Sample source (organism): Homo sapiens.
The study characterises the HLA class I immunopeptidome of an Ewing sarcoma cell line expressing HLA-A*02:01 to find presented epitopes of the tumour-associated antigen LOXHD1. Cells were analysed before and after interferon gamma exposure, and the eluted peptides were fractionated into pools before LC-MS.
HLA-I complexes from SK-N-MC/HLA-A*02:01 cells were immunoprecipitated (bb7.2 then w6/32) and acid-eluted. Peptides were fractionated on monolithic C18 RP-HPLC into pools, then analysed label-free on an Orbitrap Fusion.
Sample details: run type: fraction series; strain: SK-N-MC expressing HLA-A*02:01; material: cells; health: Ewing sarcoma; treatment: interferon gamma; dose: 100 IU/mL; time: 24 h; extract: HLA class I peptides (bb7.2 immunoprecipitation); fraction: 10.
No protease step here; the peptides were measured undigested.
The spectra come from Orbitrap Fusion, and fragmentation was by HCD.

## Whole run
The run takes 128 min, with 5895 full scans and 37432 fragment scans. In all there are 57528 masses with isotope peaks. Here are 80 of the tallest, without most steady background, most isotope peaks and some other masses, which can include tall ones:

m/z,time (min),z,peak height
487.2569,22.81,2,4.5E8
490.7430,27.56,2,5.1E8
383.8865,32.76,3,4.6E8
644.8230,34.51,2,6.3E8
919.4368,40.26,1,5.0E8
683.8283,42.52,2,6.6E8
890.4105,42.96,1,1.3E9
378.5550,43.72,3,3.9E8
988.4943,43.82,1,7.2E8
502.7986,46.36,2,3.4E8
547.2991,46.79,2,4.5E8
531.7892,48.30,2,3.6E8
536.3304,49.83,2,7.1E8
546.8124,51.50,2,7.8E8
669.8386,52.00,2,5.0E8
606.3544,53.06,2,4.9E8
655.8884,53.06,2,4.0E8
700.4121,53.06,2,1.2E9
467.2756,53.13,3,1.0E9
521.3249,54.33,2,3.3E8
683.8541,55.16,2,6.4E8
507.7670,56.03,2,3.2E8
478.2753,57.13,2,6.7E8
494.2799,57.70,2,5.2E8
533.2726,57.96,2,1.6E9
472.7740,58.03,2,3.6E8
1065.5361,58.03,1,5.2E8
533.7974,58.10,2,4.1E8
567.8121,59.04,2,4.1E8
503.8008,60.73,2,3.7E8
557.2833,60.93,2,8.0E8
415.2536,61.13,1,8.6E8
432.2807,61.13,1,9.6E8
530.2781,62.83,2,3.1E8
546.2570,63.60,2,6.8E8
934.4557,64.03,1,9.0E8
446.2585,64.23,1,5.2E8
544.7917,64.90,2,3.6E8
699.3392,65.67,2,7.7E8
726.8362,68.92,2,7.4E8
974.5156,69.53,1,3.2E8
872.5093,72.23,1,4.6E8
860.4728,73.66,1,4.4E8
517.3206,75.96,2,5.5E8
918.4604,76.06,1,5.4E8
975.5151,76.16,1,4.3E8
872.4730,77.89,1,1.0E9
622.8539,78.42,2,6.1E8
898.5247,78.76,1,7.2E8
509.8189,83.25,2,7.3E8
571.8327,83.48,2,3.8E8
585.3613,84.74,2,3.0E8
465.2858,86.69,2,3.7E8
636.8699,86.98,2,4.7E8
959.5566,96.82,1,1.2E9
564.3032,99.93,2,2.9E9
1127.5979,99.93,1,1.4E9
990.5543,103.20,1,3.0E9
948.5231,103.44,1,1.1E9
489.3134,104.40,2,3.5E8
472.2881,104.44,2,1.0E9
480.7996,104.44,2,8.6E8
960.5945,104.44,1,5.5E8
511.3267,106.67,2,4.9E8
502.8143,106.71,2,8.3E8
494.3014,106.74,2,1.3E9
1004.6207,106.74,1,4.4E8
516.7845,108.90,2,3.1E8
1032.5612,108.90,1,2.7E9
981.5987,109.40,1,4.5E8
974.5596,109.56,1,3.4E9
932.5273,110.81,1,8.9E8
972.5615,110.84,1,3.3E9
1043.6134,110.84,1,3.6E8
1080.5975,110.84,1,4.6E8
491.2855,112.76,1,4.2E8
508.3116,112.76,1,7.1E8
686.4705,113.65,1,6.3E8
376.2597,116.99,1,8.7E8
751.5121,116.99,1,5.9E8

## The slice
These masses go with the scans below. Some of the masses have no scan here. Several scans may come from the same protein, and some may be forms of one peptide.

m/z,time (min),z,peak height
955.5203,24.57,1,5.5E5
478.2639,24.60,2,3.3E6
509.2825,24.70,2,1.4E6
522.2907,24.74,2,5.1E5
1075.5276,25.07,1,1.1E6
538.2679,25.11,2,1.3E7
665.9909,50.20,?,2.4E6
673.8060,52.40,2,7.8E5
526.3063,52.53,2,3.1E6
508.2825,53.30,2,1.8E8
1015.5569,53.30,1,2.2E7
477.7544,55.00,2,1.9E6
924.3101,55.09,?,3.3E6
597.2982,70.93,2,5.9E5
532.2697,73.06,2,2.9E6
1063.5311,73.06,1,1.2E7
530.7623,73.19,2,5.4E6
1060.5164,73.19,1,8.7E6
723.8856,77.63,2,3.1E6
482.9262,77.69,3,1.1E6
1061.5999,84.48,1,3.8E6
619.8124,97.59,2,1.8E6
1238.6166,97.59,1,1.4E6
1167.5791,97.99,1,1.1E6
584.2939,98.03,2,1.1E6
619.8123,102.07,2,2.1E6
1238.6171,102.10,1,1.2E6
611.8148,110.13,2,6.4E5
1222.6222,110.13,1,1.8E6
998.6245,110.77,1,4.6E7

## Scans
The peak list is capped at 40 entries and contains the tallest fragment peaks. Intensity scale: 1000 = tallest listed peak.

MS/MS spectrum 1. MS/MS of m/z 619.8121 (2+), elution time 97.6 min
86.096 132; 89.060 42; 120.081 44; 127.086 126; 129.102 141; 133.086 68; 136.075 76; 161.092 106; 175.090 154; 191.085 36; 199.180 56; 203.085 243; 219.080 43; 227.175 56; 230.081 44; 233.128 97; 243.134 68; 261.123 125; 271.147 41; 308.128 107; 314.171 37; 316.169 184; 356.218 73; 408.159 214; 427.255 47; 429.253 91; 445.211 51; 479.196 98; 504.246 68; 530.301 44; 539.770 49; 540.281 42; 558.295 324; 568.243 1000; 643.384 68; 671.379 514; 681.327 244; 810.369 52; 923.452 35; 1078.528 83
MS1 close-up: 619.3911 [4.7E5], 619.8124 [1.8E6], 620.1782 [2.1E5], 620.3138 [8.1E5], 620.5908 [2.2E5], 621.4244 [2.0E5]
Peak assignments:
86.096 imm(L/I)
136.075 imm(Y)
161.092 y2
175.090 a2
191.085 int(M(ox)A-CO)
199.180 int(LL-CO)
203.085 b2
219.080 int(M(ox)A)
227.175 int(LL)
233.128 int(PY-CO)
243.134 int(LE)
261.123 int(PY)
308.128 y3
316.169 b3
356.218 int(LLE)
408.159 int(PYM(ox))
429.253 b4
479.196 int(PYM(ox)A)
504.246 y5-CH4SO
530.301 a5
540.281 b5-H2O
558.295 b5
568.243 y5
643.384 a6
671.379 b6
681.327 y6
810.369 y7
923.452 y8
1078.528 b9
Candidate: AMLLEIPYM(ox)AA - 99%
Protein: Eukaryotic translation initiation factor 3 subunit C-like protein (EIF3CL, B5ME19) (or a close relative)

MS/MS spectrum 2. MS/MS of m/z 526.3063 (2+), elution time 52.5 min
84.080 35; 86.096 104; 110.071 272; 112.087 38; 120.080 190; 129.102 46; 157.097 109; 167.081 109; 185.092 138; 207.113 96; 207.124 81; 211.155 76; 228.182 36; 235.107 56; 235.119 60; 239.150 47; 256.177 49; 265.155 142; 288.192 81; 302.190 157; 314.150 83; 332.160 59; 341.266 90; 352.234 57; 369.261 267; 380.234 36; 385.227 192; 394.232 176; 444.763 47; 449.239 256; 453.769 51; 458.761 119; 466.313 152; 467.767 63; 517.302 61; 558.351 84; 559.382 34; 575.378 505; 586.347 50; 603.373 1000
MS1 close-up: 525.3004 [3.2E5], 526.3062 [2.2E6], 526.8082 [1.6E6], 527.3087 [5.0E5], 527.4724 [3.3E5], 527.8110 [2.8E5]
Peak assignments:
86.096 imm(L/I)
110.071 imm(H)
112.087 imm(R-NH3)
120.080 imm(F)
157.097 int(PS-CO)
167.081 int(PS-H2O)
185.092 int(PS)
207.113 int(SF-CO)
207.124 int(PH-CO)
228.182 a2
235.107 int(SF)
235.119 int(PH)
239.150 b2-NH3
256.177 b2
265.155 y2
302.190 b5 2+
314.150 int(PSF-H2O)
332.160 int(PSF)
341.266 a3
352.234 b3-NH3
369.261 b3
385.227 b7-H2O 2+
394.232 b7 2+
449.239 y4
458.761 b8-H2O 2+
466.313 b4
467.767 b8 2+
517.302 p-H2O 2+
575.378 a5
586.347 b5-NH3
603.373 b5
Candidate: RVLPHPSFV - 99%
Protein: Jouberin (AHI1, Q8N157)

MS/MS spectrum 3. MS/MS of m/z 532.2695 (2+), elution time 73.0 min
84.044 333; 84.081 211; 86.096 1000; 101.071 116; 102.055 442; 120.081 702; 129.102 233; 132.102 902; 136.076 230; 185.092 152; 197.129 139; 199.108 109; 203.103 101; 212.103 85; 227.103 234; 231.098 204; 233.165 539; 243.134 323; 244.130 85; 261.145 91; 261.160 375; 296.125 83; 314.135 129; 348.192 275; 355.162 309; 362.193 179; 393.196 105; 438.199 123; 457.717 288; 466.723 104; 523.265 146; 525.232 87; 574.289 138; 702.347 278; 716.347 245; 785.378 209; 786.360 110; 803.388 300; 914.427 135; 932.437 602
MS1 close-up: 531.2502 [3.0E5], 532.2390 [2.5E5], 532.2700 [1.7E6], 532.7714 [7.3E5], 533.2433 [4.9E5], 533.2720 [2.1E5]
Peak assignments:
84.044 imm(E-H2O)
86.096 imm(L/I)
101.071 imm(Q)
102.055 imm(E)
120.081 imm(F)
132.102 y1
185.092 int(SP)
199.108 int(PE-CO)
203.103 int(TE-CO)
227.103 int(PE)
231.098 int(TE)
233.165 a2
243.134 y2-H2O
261.145 y2
261.160 b2
296.125 int(SPE-H2O)
314.135 int(SPE)
348.192 b3
355.162 int(PEQ)
362.193 y3
523.265 p-H2O 2+
574.289 b5
702.347 b6
716.347 y6
785.378 b7-H2O
803.388 b7
914.427 b8-H2O
932.437 b8
Candidate: FLSPEQTEL - 99%
Protein: Zinc finger protein 212 (ZNF212, Q9UDV6)

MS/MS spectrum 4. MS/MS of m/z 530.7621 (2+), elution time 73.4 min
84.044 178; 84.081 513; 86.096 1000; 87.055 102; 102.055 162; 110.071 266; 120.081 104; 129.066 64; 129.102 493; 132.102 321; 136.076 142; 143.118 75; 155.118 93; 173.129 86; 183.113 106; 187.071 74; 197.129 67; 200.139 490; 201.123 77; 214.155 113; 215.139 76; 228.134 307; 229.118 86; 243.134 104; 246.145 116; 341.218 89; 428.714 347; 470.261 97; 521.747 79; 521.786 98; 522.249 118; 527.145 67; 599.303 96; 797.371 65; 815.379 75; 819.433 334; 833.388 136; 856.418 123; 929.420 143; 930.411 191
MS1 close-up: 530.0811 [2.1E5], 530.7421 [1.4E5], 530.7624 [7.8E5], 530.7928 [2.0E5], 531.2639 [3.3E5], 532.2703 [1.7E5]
Peak assignments:
84.044 imm(E-H2O)
86.096 imm(L/I)
87.055 a1
102.055 imm(E)
132.102 y1
200.139 a2
215.139 int(LE-CO)
228.134 b2
229.118 y2-NH3
243.134 int(LE)
246.145 y2
341.218 b3
470.261 b4
522.249 p-NH3 2+
599.303 b5
797.371 b7-H2O
815.379 b7
833.388 y7
929.420 b8
Candidate: NILEESENL - 99%
Protein: Eukaryotic translation initiation factor 3 subunit C-like protein (EIF3CL, B5ME19) (or a close relative)

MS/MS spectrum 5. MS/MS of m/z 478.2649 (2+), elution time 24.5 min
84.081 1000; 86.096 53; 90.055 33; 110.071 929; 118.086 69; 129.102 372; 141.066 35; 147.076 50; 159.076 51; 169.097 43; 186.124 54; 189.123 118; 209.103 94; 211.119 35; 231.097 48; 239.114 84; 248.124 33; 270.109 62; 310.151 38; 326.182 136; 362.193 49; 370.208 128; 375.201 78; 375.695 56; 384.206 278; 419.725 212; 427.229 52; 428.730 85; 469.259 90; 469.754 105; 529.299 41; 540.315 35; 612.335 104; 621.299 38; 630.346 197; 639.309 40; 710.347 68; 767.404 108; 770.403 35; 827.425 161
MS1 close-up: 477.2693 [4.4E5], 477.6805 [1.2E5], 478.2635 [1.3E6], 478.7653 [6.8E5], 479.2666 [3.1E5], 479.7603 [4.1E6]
Peak assignments:
84.081 imm(K-NH3)
86.096 imm(L/I)
110.071 imm(H)
118.086 y1
141.066 int(GT-H2O)
159.076 int(GT)
169.097 b2-NH3
186.124 b2
189.123 y2
209.103 int(HA)
211.119 int(TH-CO)
231.097 int(TE)
239.114 int(TH)
310.151 int(THA)
326.182 y3
375.201 b7-H2O 2+
375.695 b7-NH3 2+
384.206 b7 2+
419.725 b8 2+
427.229 y4
469.259 p-H2O 2+
469.754 p-NH3 2+
529.299 b5
540.315 y5
612.335 b6-H2O
630.346 b6
767.404 b7
770.403 y7
827.425 y8
Candidate: KGTEITHAV - 99%
Protein: Eukaryotic translation initiation factor 3 subunit C-like protein (EIF3CL, B5ME19) (or a close relative)

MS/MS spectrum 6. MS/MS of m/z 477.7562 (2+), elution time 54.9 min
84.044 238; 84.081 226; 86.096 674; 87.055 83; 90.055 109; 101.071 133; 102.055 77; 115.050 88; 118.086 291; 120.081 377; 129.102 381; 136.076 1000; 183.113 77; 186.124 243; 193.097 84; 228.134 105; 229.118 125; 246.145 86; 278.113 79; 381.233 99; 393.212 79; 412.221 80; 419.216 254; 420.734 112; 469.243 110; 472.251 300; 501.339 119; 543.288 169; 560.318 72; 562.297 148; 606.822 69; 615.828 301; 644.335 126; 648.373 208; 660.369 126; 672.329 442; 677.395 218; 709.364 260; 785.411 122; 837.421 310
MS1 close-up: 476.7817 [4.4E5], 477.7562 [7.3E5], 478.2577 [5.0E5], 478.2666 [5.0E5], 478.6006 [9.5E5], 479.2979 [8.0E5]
Peak assignments:
84.044 imm(Q-NH3)
84.081 imm(K-NH3)
87.055 a2
101.071 imm(Q)
115.050 b2
118.086 y1
120.081 imm(F)
136.076 imm(Y)
186.124 int(GK)
228.134 y2-H2O
229.118 y2-NH3
246.145 y2
278.113 b3
393.212 y3
412.221 y7-NH3 2+
419.216 b8 2+
420.734 y7 2+
469.243 p-NH3 2+
562.297 b6
660.369 y6-NH3
677.395 y6
709.364 b7
837.421 b8
Candidate: GGYGKVFQV - 99%
Protein: Ribosomal protein S6 kinase beta-1 (RPS6KB1, P23443) (or a close relative)

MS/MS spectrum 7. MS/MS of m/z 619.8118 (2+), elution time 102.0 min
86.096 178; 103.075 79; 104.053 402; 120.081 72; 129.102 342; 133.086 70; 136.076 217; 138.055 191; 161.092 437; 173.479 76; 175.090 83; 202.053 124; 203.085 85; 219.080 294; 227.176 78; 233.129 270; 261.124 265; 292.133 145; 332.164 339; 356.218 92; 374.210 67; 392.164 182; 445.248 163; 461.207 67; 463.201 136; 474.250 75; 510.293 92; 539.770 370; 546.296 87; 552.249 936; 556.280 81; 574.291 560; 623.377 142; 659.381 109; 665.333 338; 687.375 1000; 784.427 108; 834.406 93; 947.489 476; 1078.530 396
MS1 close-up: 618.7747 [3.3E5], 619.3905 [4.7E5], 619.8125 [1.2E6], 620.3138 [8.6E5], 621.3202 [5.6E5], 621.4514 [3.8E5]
Peak assignments:
86.096 imm(L/I)
104.053 imm(M)
136.076 imm(Y)
161.092 y2
175.090 int(MA-CO)
203.085 int(MA)
219.080 b2
227.176 int(LL)
233.129 int(PY-CO)
261.124 int(PY)
292.133 y3
332.164 b3
356.218 int(LLE)
374.210 int(M(ox)LL)
392.164 int(PYM)
445.248 b4
463.201 int(PYMA)
510.293 b5-CH4SO
546.296 a5
552.249 y5
556.280 b5-H2O
574.291 b5
623.377 b6-CH4SO
659.381 a6
665.333 y6
687.375 b6
784.427 b7
947.489 b8
1078.530 b9
Candidate: AM(ox)LLEIPYMAA - 99%
Protein: Eukaryotic translation initiation factor 3 subunit C-like protein (EIF3CL, B5ME19) (or a close relative)

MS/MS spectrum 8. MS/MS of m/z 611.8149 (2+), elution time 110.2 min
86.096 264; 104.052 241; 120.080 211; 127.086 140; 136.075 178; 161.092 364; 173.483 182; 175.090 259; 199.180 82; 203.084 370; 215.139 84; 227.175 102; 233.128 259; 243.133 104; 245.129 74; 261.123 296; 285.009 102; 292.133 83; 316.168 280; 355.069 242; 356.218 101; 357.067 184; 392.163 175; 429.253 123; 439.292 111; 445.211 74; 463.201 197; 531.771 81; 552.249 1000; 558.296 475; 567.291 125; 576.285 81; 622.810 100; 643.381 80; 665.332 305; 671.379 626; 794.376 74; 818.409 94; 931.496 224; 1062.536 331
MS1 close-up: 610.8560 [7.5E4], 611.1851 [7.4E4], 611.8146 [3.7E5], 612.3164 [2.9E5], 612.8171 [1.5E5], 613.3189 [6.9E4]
Compared with scan 7, the neutral mass is about 15.99 Da lighter. Shared peaks include scan 7's y2, y3, y5 and y6. Moved by the same mass: that scan's b2 to 203.084, b3 to 316.168, b4 to 429.253, b5 to 558.296, b6 to 671.379.
Peak assignments:
86.096 imm(L/I)
104.052 imm(M)
136.075 imm(Y)
161.092 y2
175.090 a2
199.180 int(LL-CO)
203.084 b2
215.139 int(LE-CO)
227.175 int(LL)
233.128 int(PY-CO)
243.133 int(LE)
261.123 int(PY)
292.133 y3
316.168 b3
356.218 int(LLE)
392.163 int(PYM)
429.253 b4
463.201 int(PYMA)
552.249 y5
558.296 b5
643.381 a6
665.332 y6
671.379 b6
794.376 y7
931.496 b8
1062.536 b9
Candidate: AMLLEIPYMAA - 99%
Protein: Eukaryotic translation initiation factor 3 subunit C-like protein (EIF3CL, B5ME19) (or a close relative)

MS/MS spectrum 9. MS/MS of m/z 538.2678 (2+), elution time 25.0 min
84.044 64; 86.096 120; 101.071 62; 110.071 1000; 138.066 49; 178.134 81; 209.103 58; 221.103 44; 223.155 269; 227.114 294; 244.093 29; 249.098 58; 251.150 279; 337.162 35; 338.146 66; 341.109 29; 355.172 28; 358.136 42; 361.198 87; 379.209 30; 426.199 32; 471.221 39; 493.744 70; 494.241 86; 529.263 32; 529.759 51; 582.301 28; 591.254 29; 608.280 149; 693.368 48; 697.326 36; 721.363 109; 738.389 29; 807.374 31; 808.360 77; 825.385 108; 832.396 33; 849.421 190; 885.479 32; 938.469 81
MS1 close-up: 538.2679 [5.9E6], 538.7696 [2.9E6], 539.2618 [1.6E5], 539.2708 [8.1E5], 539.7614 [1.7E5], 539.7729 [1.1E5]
Peak assignments:
84.044 imm(Q-NH3)
86.096 imm(L/I)
101.071 imm(Q)
110.071 imm(H)
209.103 y2-H2O
223.155 a2
227.114 y2
244.093 int(QD)
251.150 b2
337.162 y3-H2O
338.146 y3-NH3
355.172 y3
358.136 int(QDN)
361.198 b3-H2O
379.209 b3
471.221 int(LQDN)
493.744 b8 2+
494.241 b4
529.263 p-H2O 2+
529.759 p-NH3 2+
582.301 y5
591.254 b5-NH3
608.280 b5
693.368 a6
697.326 y6
721.363 b6
807.374 y7-H2O
808.360 y7-NH3
825.385 y7
832.396 b7-NH3
849.421 b7
938.469 y8
Candidate: HLQDNIQHA - 99%
Protein: Eukaryotic translation initiation factor 3 subunit C-like protein (EIF3CL, B5ME19) (or a close relative)

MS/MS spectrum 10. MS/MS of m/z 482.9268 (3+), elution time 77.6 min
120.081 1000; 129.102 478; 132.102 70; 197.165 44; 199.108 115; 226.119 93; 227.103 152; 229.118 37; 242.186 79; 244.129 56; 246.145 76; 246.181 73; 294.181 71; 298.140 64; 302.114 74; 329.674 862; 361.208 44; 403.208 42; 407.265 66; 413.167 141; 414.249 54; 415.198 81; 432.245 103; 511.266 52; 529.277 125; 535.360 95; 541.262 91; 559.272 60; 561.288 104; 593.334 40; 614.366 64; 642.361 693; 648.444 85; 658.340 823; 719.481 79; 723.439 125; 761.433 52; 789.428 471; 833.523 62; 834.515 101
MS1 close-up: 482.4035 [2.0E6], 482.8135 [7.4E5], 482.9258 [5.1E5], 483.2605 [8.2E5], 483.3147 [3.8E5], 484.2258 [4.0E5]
Peak assignments:
120.081 imm(F)
199.108 int(PE-CO)
227.103 int(PE)
229.118 int(DL)
244.129 int(DK)
246.181 y2
298.140 int(PEA)
302.114 int(WD)
329.674 y6 2+
361.208 y3
403.208 y7 2+
413.167 int(PEAD)
414.249 b3
415.198 int(WDL)
432.245 y4
511.266 b4-H2O
529.277 b4
541.262 int(PEADK)
561.288 y5
614.366 a5
642.361 b5
658.340 y6
761.433 a6
789.428 b6
Candidate: KVWDLFPEADKV - 99%
Protein: Eukaryotic translation initiation factor 3 subunit C-like protein (EIF3CL, B5ME19) (or a close relative)
Likely co-fragmented peptide: KLPPVLANL [z=2] - y1 132.102, b2 242.186, y2 246.145, b5 535.360, b6 648.444, b7 719.481, y7 723.439, b8 833.523

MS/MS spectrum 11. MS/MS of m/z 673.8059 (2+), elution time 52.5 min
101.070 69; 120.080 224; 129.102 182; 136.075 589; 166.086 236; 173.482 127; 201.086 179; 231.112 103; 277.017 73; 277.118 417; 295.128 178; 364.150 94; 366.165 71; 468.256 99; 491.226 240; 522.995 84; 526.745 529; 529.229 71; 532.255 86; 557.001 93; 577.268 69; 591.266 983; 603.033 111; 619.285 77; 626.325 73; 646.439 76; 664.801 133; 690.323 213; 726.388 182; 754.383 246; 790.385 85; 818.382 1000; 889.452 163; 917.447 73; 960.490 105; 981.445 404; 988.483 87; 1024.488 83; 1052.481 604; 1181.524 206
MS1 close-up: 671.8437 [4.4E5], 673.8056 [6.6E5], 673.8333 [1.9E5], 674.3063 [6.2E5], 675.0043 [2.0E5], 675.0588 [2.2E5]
Peak assignments:
101.070 imm(Q)
120.080 imm(F)
136.075 imm(Y)
166.086 y1
201.086 int(AE)
277.118 y2-H2O
295.128 y2
364.150 int(YAE)
366.165 y3
468.256 b4-CH4SO
491.226 b8 2+
526.745 b9 2+
529.229 y4
532.255 b4
591.266 b10 2+
619.285 b5
626.325 b6-CH4SO
664.801 p-H2O 2+
690.323 b6
754.383 b7-CH4SO
790.385 a7
818.382 b7
917.447 b8-CH4SO
981.445 b8
988.483 b9-CH4SO
1024.488 a9
1052.481 b9
1181.524 b10
Candidate: RIM(ox)DSAQYAEF - 99%
Protein: Transcription initiation protein SPT3 homolog (SUPT3H, O75486)

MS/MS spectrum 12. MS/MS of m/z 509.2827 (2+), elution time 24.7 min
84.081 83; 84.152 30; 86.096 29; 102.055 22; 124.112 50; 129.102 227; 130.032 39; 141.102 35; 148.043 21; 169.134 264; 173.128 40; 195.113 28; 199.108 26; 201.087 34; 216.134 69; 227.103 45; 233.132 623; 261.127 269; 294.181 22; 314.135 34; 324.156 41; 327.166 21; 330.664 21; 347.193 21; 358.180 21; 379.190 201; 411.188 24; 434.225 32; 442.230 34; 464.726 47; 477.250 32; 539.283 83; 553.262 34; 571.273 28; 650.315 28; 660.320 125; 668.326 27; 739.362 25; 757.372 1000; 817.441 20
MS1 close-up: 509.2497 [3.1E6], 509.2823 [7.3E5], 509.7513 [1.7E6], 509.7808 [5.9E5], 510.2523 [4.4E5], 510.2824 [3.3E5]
Peak assignments:
84.081 imm(K-NH3)
86.096 imm(L/I)
102.055 imm(E)
173.128 a2
442.230 b8-NH3 2+
817.441 y7
Candidate: SLKDQEAKV - 60%
Protein: M-phase inducer phosphatase 3 (CDC25C, P30307), if the peptide is right

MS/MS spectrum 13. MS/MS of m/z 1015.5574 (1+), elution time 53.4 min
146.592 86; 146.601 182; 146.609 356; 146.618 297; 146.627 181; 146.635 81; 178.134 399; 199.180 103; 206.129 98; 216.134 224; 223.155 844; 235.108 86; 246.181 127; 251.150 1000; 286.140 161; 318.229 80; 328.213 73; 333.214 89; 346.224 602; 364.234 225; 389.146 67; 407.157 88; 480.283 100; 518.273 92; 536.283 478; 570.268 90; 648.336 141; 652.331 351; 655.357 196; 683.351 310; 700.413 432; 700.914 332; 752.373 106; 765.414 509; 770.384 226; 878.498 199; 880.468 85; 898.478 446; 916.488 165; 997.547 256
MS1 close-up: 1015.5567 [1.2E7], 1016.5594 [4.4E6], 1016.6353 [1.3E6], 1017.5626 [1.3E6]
Peak assignments:
216.134 int(SK)
223.155 a2
235.108 int(FS)
246.181 y2
251.150 b2
286.140 int(IGD)
333.214 y3
364.234 b3
407.157 int(GDFS)
480.283 y4
518.273 b5-H2O
536.283 b5
652.331 y6
655.357 a6
683.351 b6
752.373 b7-H2O
765.414 y7
770.384 b7
878.498 y8
880.468 b8-H2O
898.478 b8
997.547 p-H2O
Candidate: HLIGDFSKV - 99%
Protein: M-phase inducer phosphatase 3 (CDC25C, P30307)

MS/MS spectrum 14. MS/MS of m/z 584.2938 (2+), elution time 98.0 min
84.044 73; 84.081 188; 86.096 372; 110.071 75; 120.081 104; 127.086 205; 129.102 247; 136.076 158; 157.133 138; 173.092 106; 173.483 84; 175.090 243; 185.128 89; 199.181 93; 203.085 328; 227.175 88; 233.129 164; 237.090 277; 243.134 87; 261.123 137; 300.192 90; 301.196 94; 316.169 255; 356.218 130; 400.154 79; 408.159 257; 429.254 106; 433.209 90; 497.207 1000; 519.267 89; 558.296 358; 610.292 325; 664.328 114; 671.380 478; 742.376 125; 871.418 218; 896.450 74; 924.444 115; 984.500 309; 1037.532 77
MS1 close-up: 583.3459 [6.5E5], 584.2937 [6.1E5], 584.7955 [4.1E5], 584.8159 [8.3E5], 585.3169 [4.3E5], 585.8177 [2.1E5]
Against scan 1, the neutral mass is about 71.04 Da lighter. The peaks in common include scan 1's b2, b3, b4, b5 and b6. Moved by the same mass: that scan's y3 to 237.090 (y2 here), y5 to 497.207 (y4 here), y6 to 610.292 (y5 here).
Peak assignments:
84.044 imm(E-H2O)
86.096 imm(L/I)
136.076 imm(Y)
173.092 y2-CH4SO
175.090 a2
199.181 int(LL-CO)
203.085 b2
227.175 int(LL)
233.129 int(PY-CO)
237.090 y2
243.134 int(LE)
261.123 int(PY)
316.169 b3
356.218 int(LLE)
400.154 y3
408.159 int(PYM(ox))
429.254 b4
433.209 y4-CH4SO
497.207 y4
558.296 b5
610.292 y5
671.380 b6
Candidate: AMLLEIPYM(ox)A - 99%
Protein: Eukaryotic translation initiation factor 3 subunit C-like protein (EIF3CL, B5ME19) (or a close relative)

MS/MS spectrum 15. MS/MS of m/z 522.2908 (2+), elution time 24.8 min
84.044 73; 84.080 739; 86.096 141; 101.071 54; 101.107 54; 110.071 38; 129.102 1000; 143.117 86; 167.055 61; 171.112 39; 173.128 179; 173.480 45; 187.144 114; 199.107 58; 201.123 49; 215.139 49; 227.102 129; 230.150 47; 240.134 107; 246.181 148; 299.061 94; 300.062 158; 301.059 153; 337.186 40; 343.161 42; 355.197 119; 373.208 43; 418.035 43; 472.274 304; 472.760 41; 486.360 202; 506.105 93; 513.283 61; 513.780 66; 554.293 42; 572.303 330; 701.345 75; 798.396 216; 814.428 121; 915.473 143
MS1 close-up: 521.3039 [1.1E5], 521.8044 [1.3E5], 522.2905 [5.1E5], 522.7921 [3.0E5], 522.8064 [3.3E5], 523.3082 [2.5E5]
Peak assignments:
84.044 imm(E-H2O)
84.080 imm(K-NH3)
86.096 imm(L/I)
101.107 a1
230.150 b2
246.181 y2
337.186 int(PEK-H2O)
343.161 int(LGGD)
355.197 int(PEK)
472.274 y4
513.283 p-H2O 2+
513.780 p-NH3 2+
554.293 b6-H2O
572.303 b6
701.345 y7
798.396 b8
814.428 y8
915.473 y9
Candidate: KTLGGDPEKV - 99%
Protein: Iron-responsive element-binding protein 2 (IREB2, P48200)

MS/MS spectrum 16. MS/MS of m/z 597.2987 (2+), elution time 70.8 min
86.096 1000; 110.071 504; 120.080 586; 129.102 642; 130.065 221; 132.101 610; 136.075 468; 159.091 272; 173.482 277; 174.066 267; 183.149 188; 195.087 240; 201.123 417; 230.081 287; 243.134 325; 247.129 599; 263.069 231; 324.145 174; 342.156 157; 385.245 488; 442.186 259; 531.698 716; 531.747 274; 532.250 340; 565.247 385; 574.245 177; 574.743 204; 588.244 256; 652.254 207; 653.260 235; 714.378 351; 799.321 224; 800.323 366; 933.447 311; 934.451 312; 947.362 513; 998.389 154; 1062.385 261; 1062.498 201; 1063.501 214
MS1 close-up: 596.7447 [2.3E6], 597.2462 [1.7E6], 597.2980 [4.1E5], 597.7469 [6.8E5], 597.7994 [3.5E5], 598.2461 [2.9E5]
Peak assignments:
86.096 imm(L/I)
132.101 y1
159.091 imm(W)
243.134 y2-H2O
531.747 b9 2+
532.250 b9 2+ 13C
933.447 b8
934.451 b8 13C
1062.498 b9
1063.501 b9 13C
Candidate: KLVDSM(ox)GWEL - 60%
Protein: ATP-dependent DNA helicase Q4 (RECQL4, O94761), if the peptide is right

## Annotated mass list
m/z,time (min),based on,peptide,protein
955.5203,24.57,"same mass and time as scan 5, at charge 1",KGTEITHAV,EIF3CL (or a close relative)
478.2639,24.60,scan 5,KGTEITHAV,EIF3CL (or a close relative)
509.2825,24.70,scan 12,SLKDQEAKV (uncertain),"CDC25C, if the peptide is right"
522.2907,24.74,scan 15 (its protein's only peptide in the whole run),KTLGGDPEKV,IREB2 (rests on one peptide)
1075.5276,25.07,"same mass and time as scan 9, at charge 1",HLQDNIQHA,EIF3CL (or a close relative)
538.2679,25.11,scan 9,HLQDNIQHA,EIF3CL (or a close relative)
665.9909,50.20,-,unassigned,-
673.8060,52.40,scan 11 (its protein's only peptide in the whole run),RIM(ox)DSAQYAEF,SUPT3H (rests on one peptide)
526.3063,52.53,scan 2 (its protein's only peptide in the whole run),RVLPHPSFV,AHI1 (rests on one peptide)
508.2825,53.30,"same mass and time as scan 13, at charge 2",HLIGDFSKV,CDC25C
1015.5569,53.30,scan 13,HLIGDFSKV,CDC25C
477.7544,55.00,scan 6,GGYGKVFQV,RPS6KB1 (or a close relative)
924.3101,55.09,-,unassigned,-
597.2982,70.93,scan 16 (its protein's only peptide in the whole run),KLVDSM(ox)GWEL (uncertain),"RECQL4, if the peptide is right (rests on one peptide)"
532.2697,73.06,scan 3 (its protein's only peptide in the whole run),FLSPEQTEL,ZNF212 (rests on one peptide)
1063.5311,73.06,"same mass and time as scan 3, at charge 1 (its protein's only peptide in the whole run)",FLSPEQTEL,ZNF212 (rests on one peptide)
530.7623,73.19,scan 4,NILEESENL,EIF3CL (or a close relative)
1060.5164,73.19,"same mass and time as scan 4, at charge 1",NILEESENL,EIF3CL (or a close relative)
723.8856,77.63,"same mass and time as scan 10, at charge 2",KVWDLFPEADKV,EIF3CL (or a close relative)
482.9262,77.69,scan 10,KVWDLFPEADKV,EIF3CL (or a close relative)
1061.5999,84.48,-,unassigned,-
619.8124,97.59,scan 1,AMLLEIPYM(ox)AA,EIF3CL (or a close relative)
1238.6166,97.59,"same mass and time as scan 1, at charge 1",AMLLEIPYM(ox)AA,EIF3CL (or a close relative)
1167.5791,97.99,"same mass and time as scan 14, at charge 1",AMLLEIPYM(ox)A,EIF3CL (or a close relative)
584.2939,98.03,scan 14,AMLLEIPYM(ox)A,EIF3CL (or a close relative)
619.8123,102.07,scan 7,AM(ox)LLEIPYMAA,EIF3CL (or a close relative)
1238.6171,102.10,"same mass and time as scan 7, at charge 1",AM(ox)LLEIPYMAA,EIF3CL (or a close relative)
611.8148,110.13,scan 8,AMLLEIPYMAA,EIF3CL (or a close relative)
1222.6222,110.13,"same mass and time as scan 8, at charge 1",AMLLEIPYMAA,EIF3CL (or a close relative)
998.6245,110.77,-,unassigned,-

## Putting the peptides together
- Scans 1, 4, 5, 7, 8, 9, 10 and 14: 6 peptides of Eukaryotic translation initiation factor 3 subunit C-like protein (EIF3CL, B5ME19). These scans cover residues 321-329, 424-432, 594-602, 691-701 and 765-776 of its 914 residues. Each could also come from a close relative.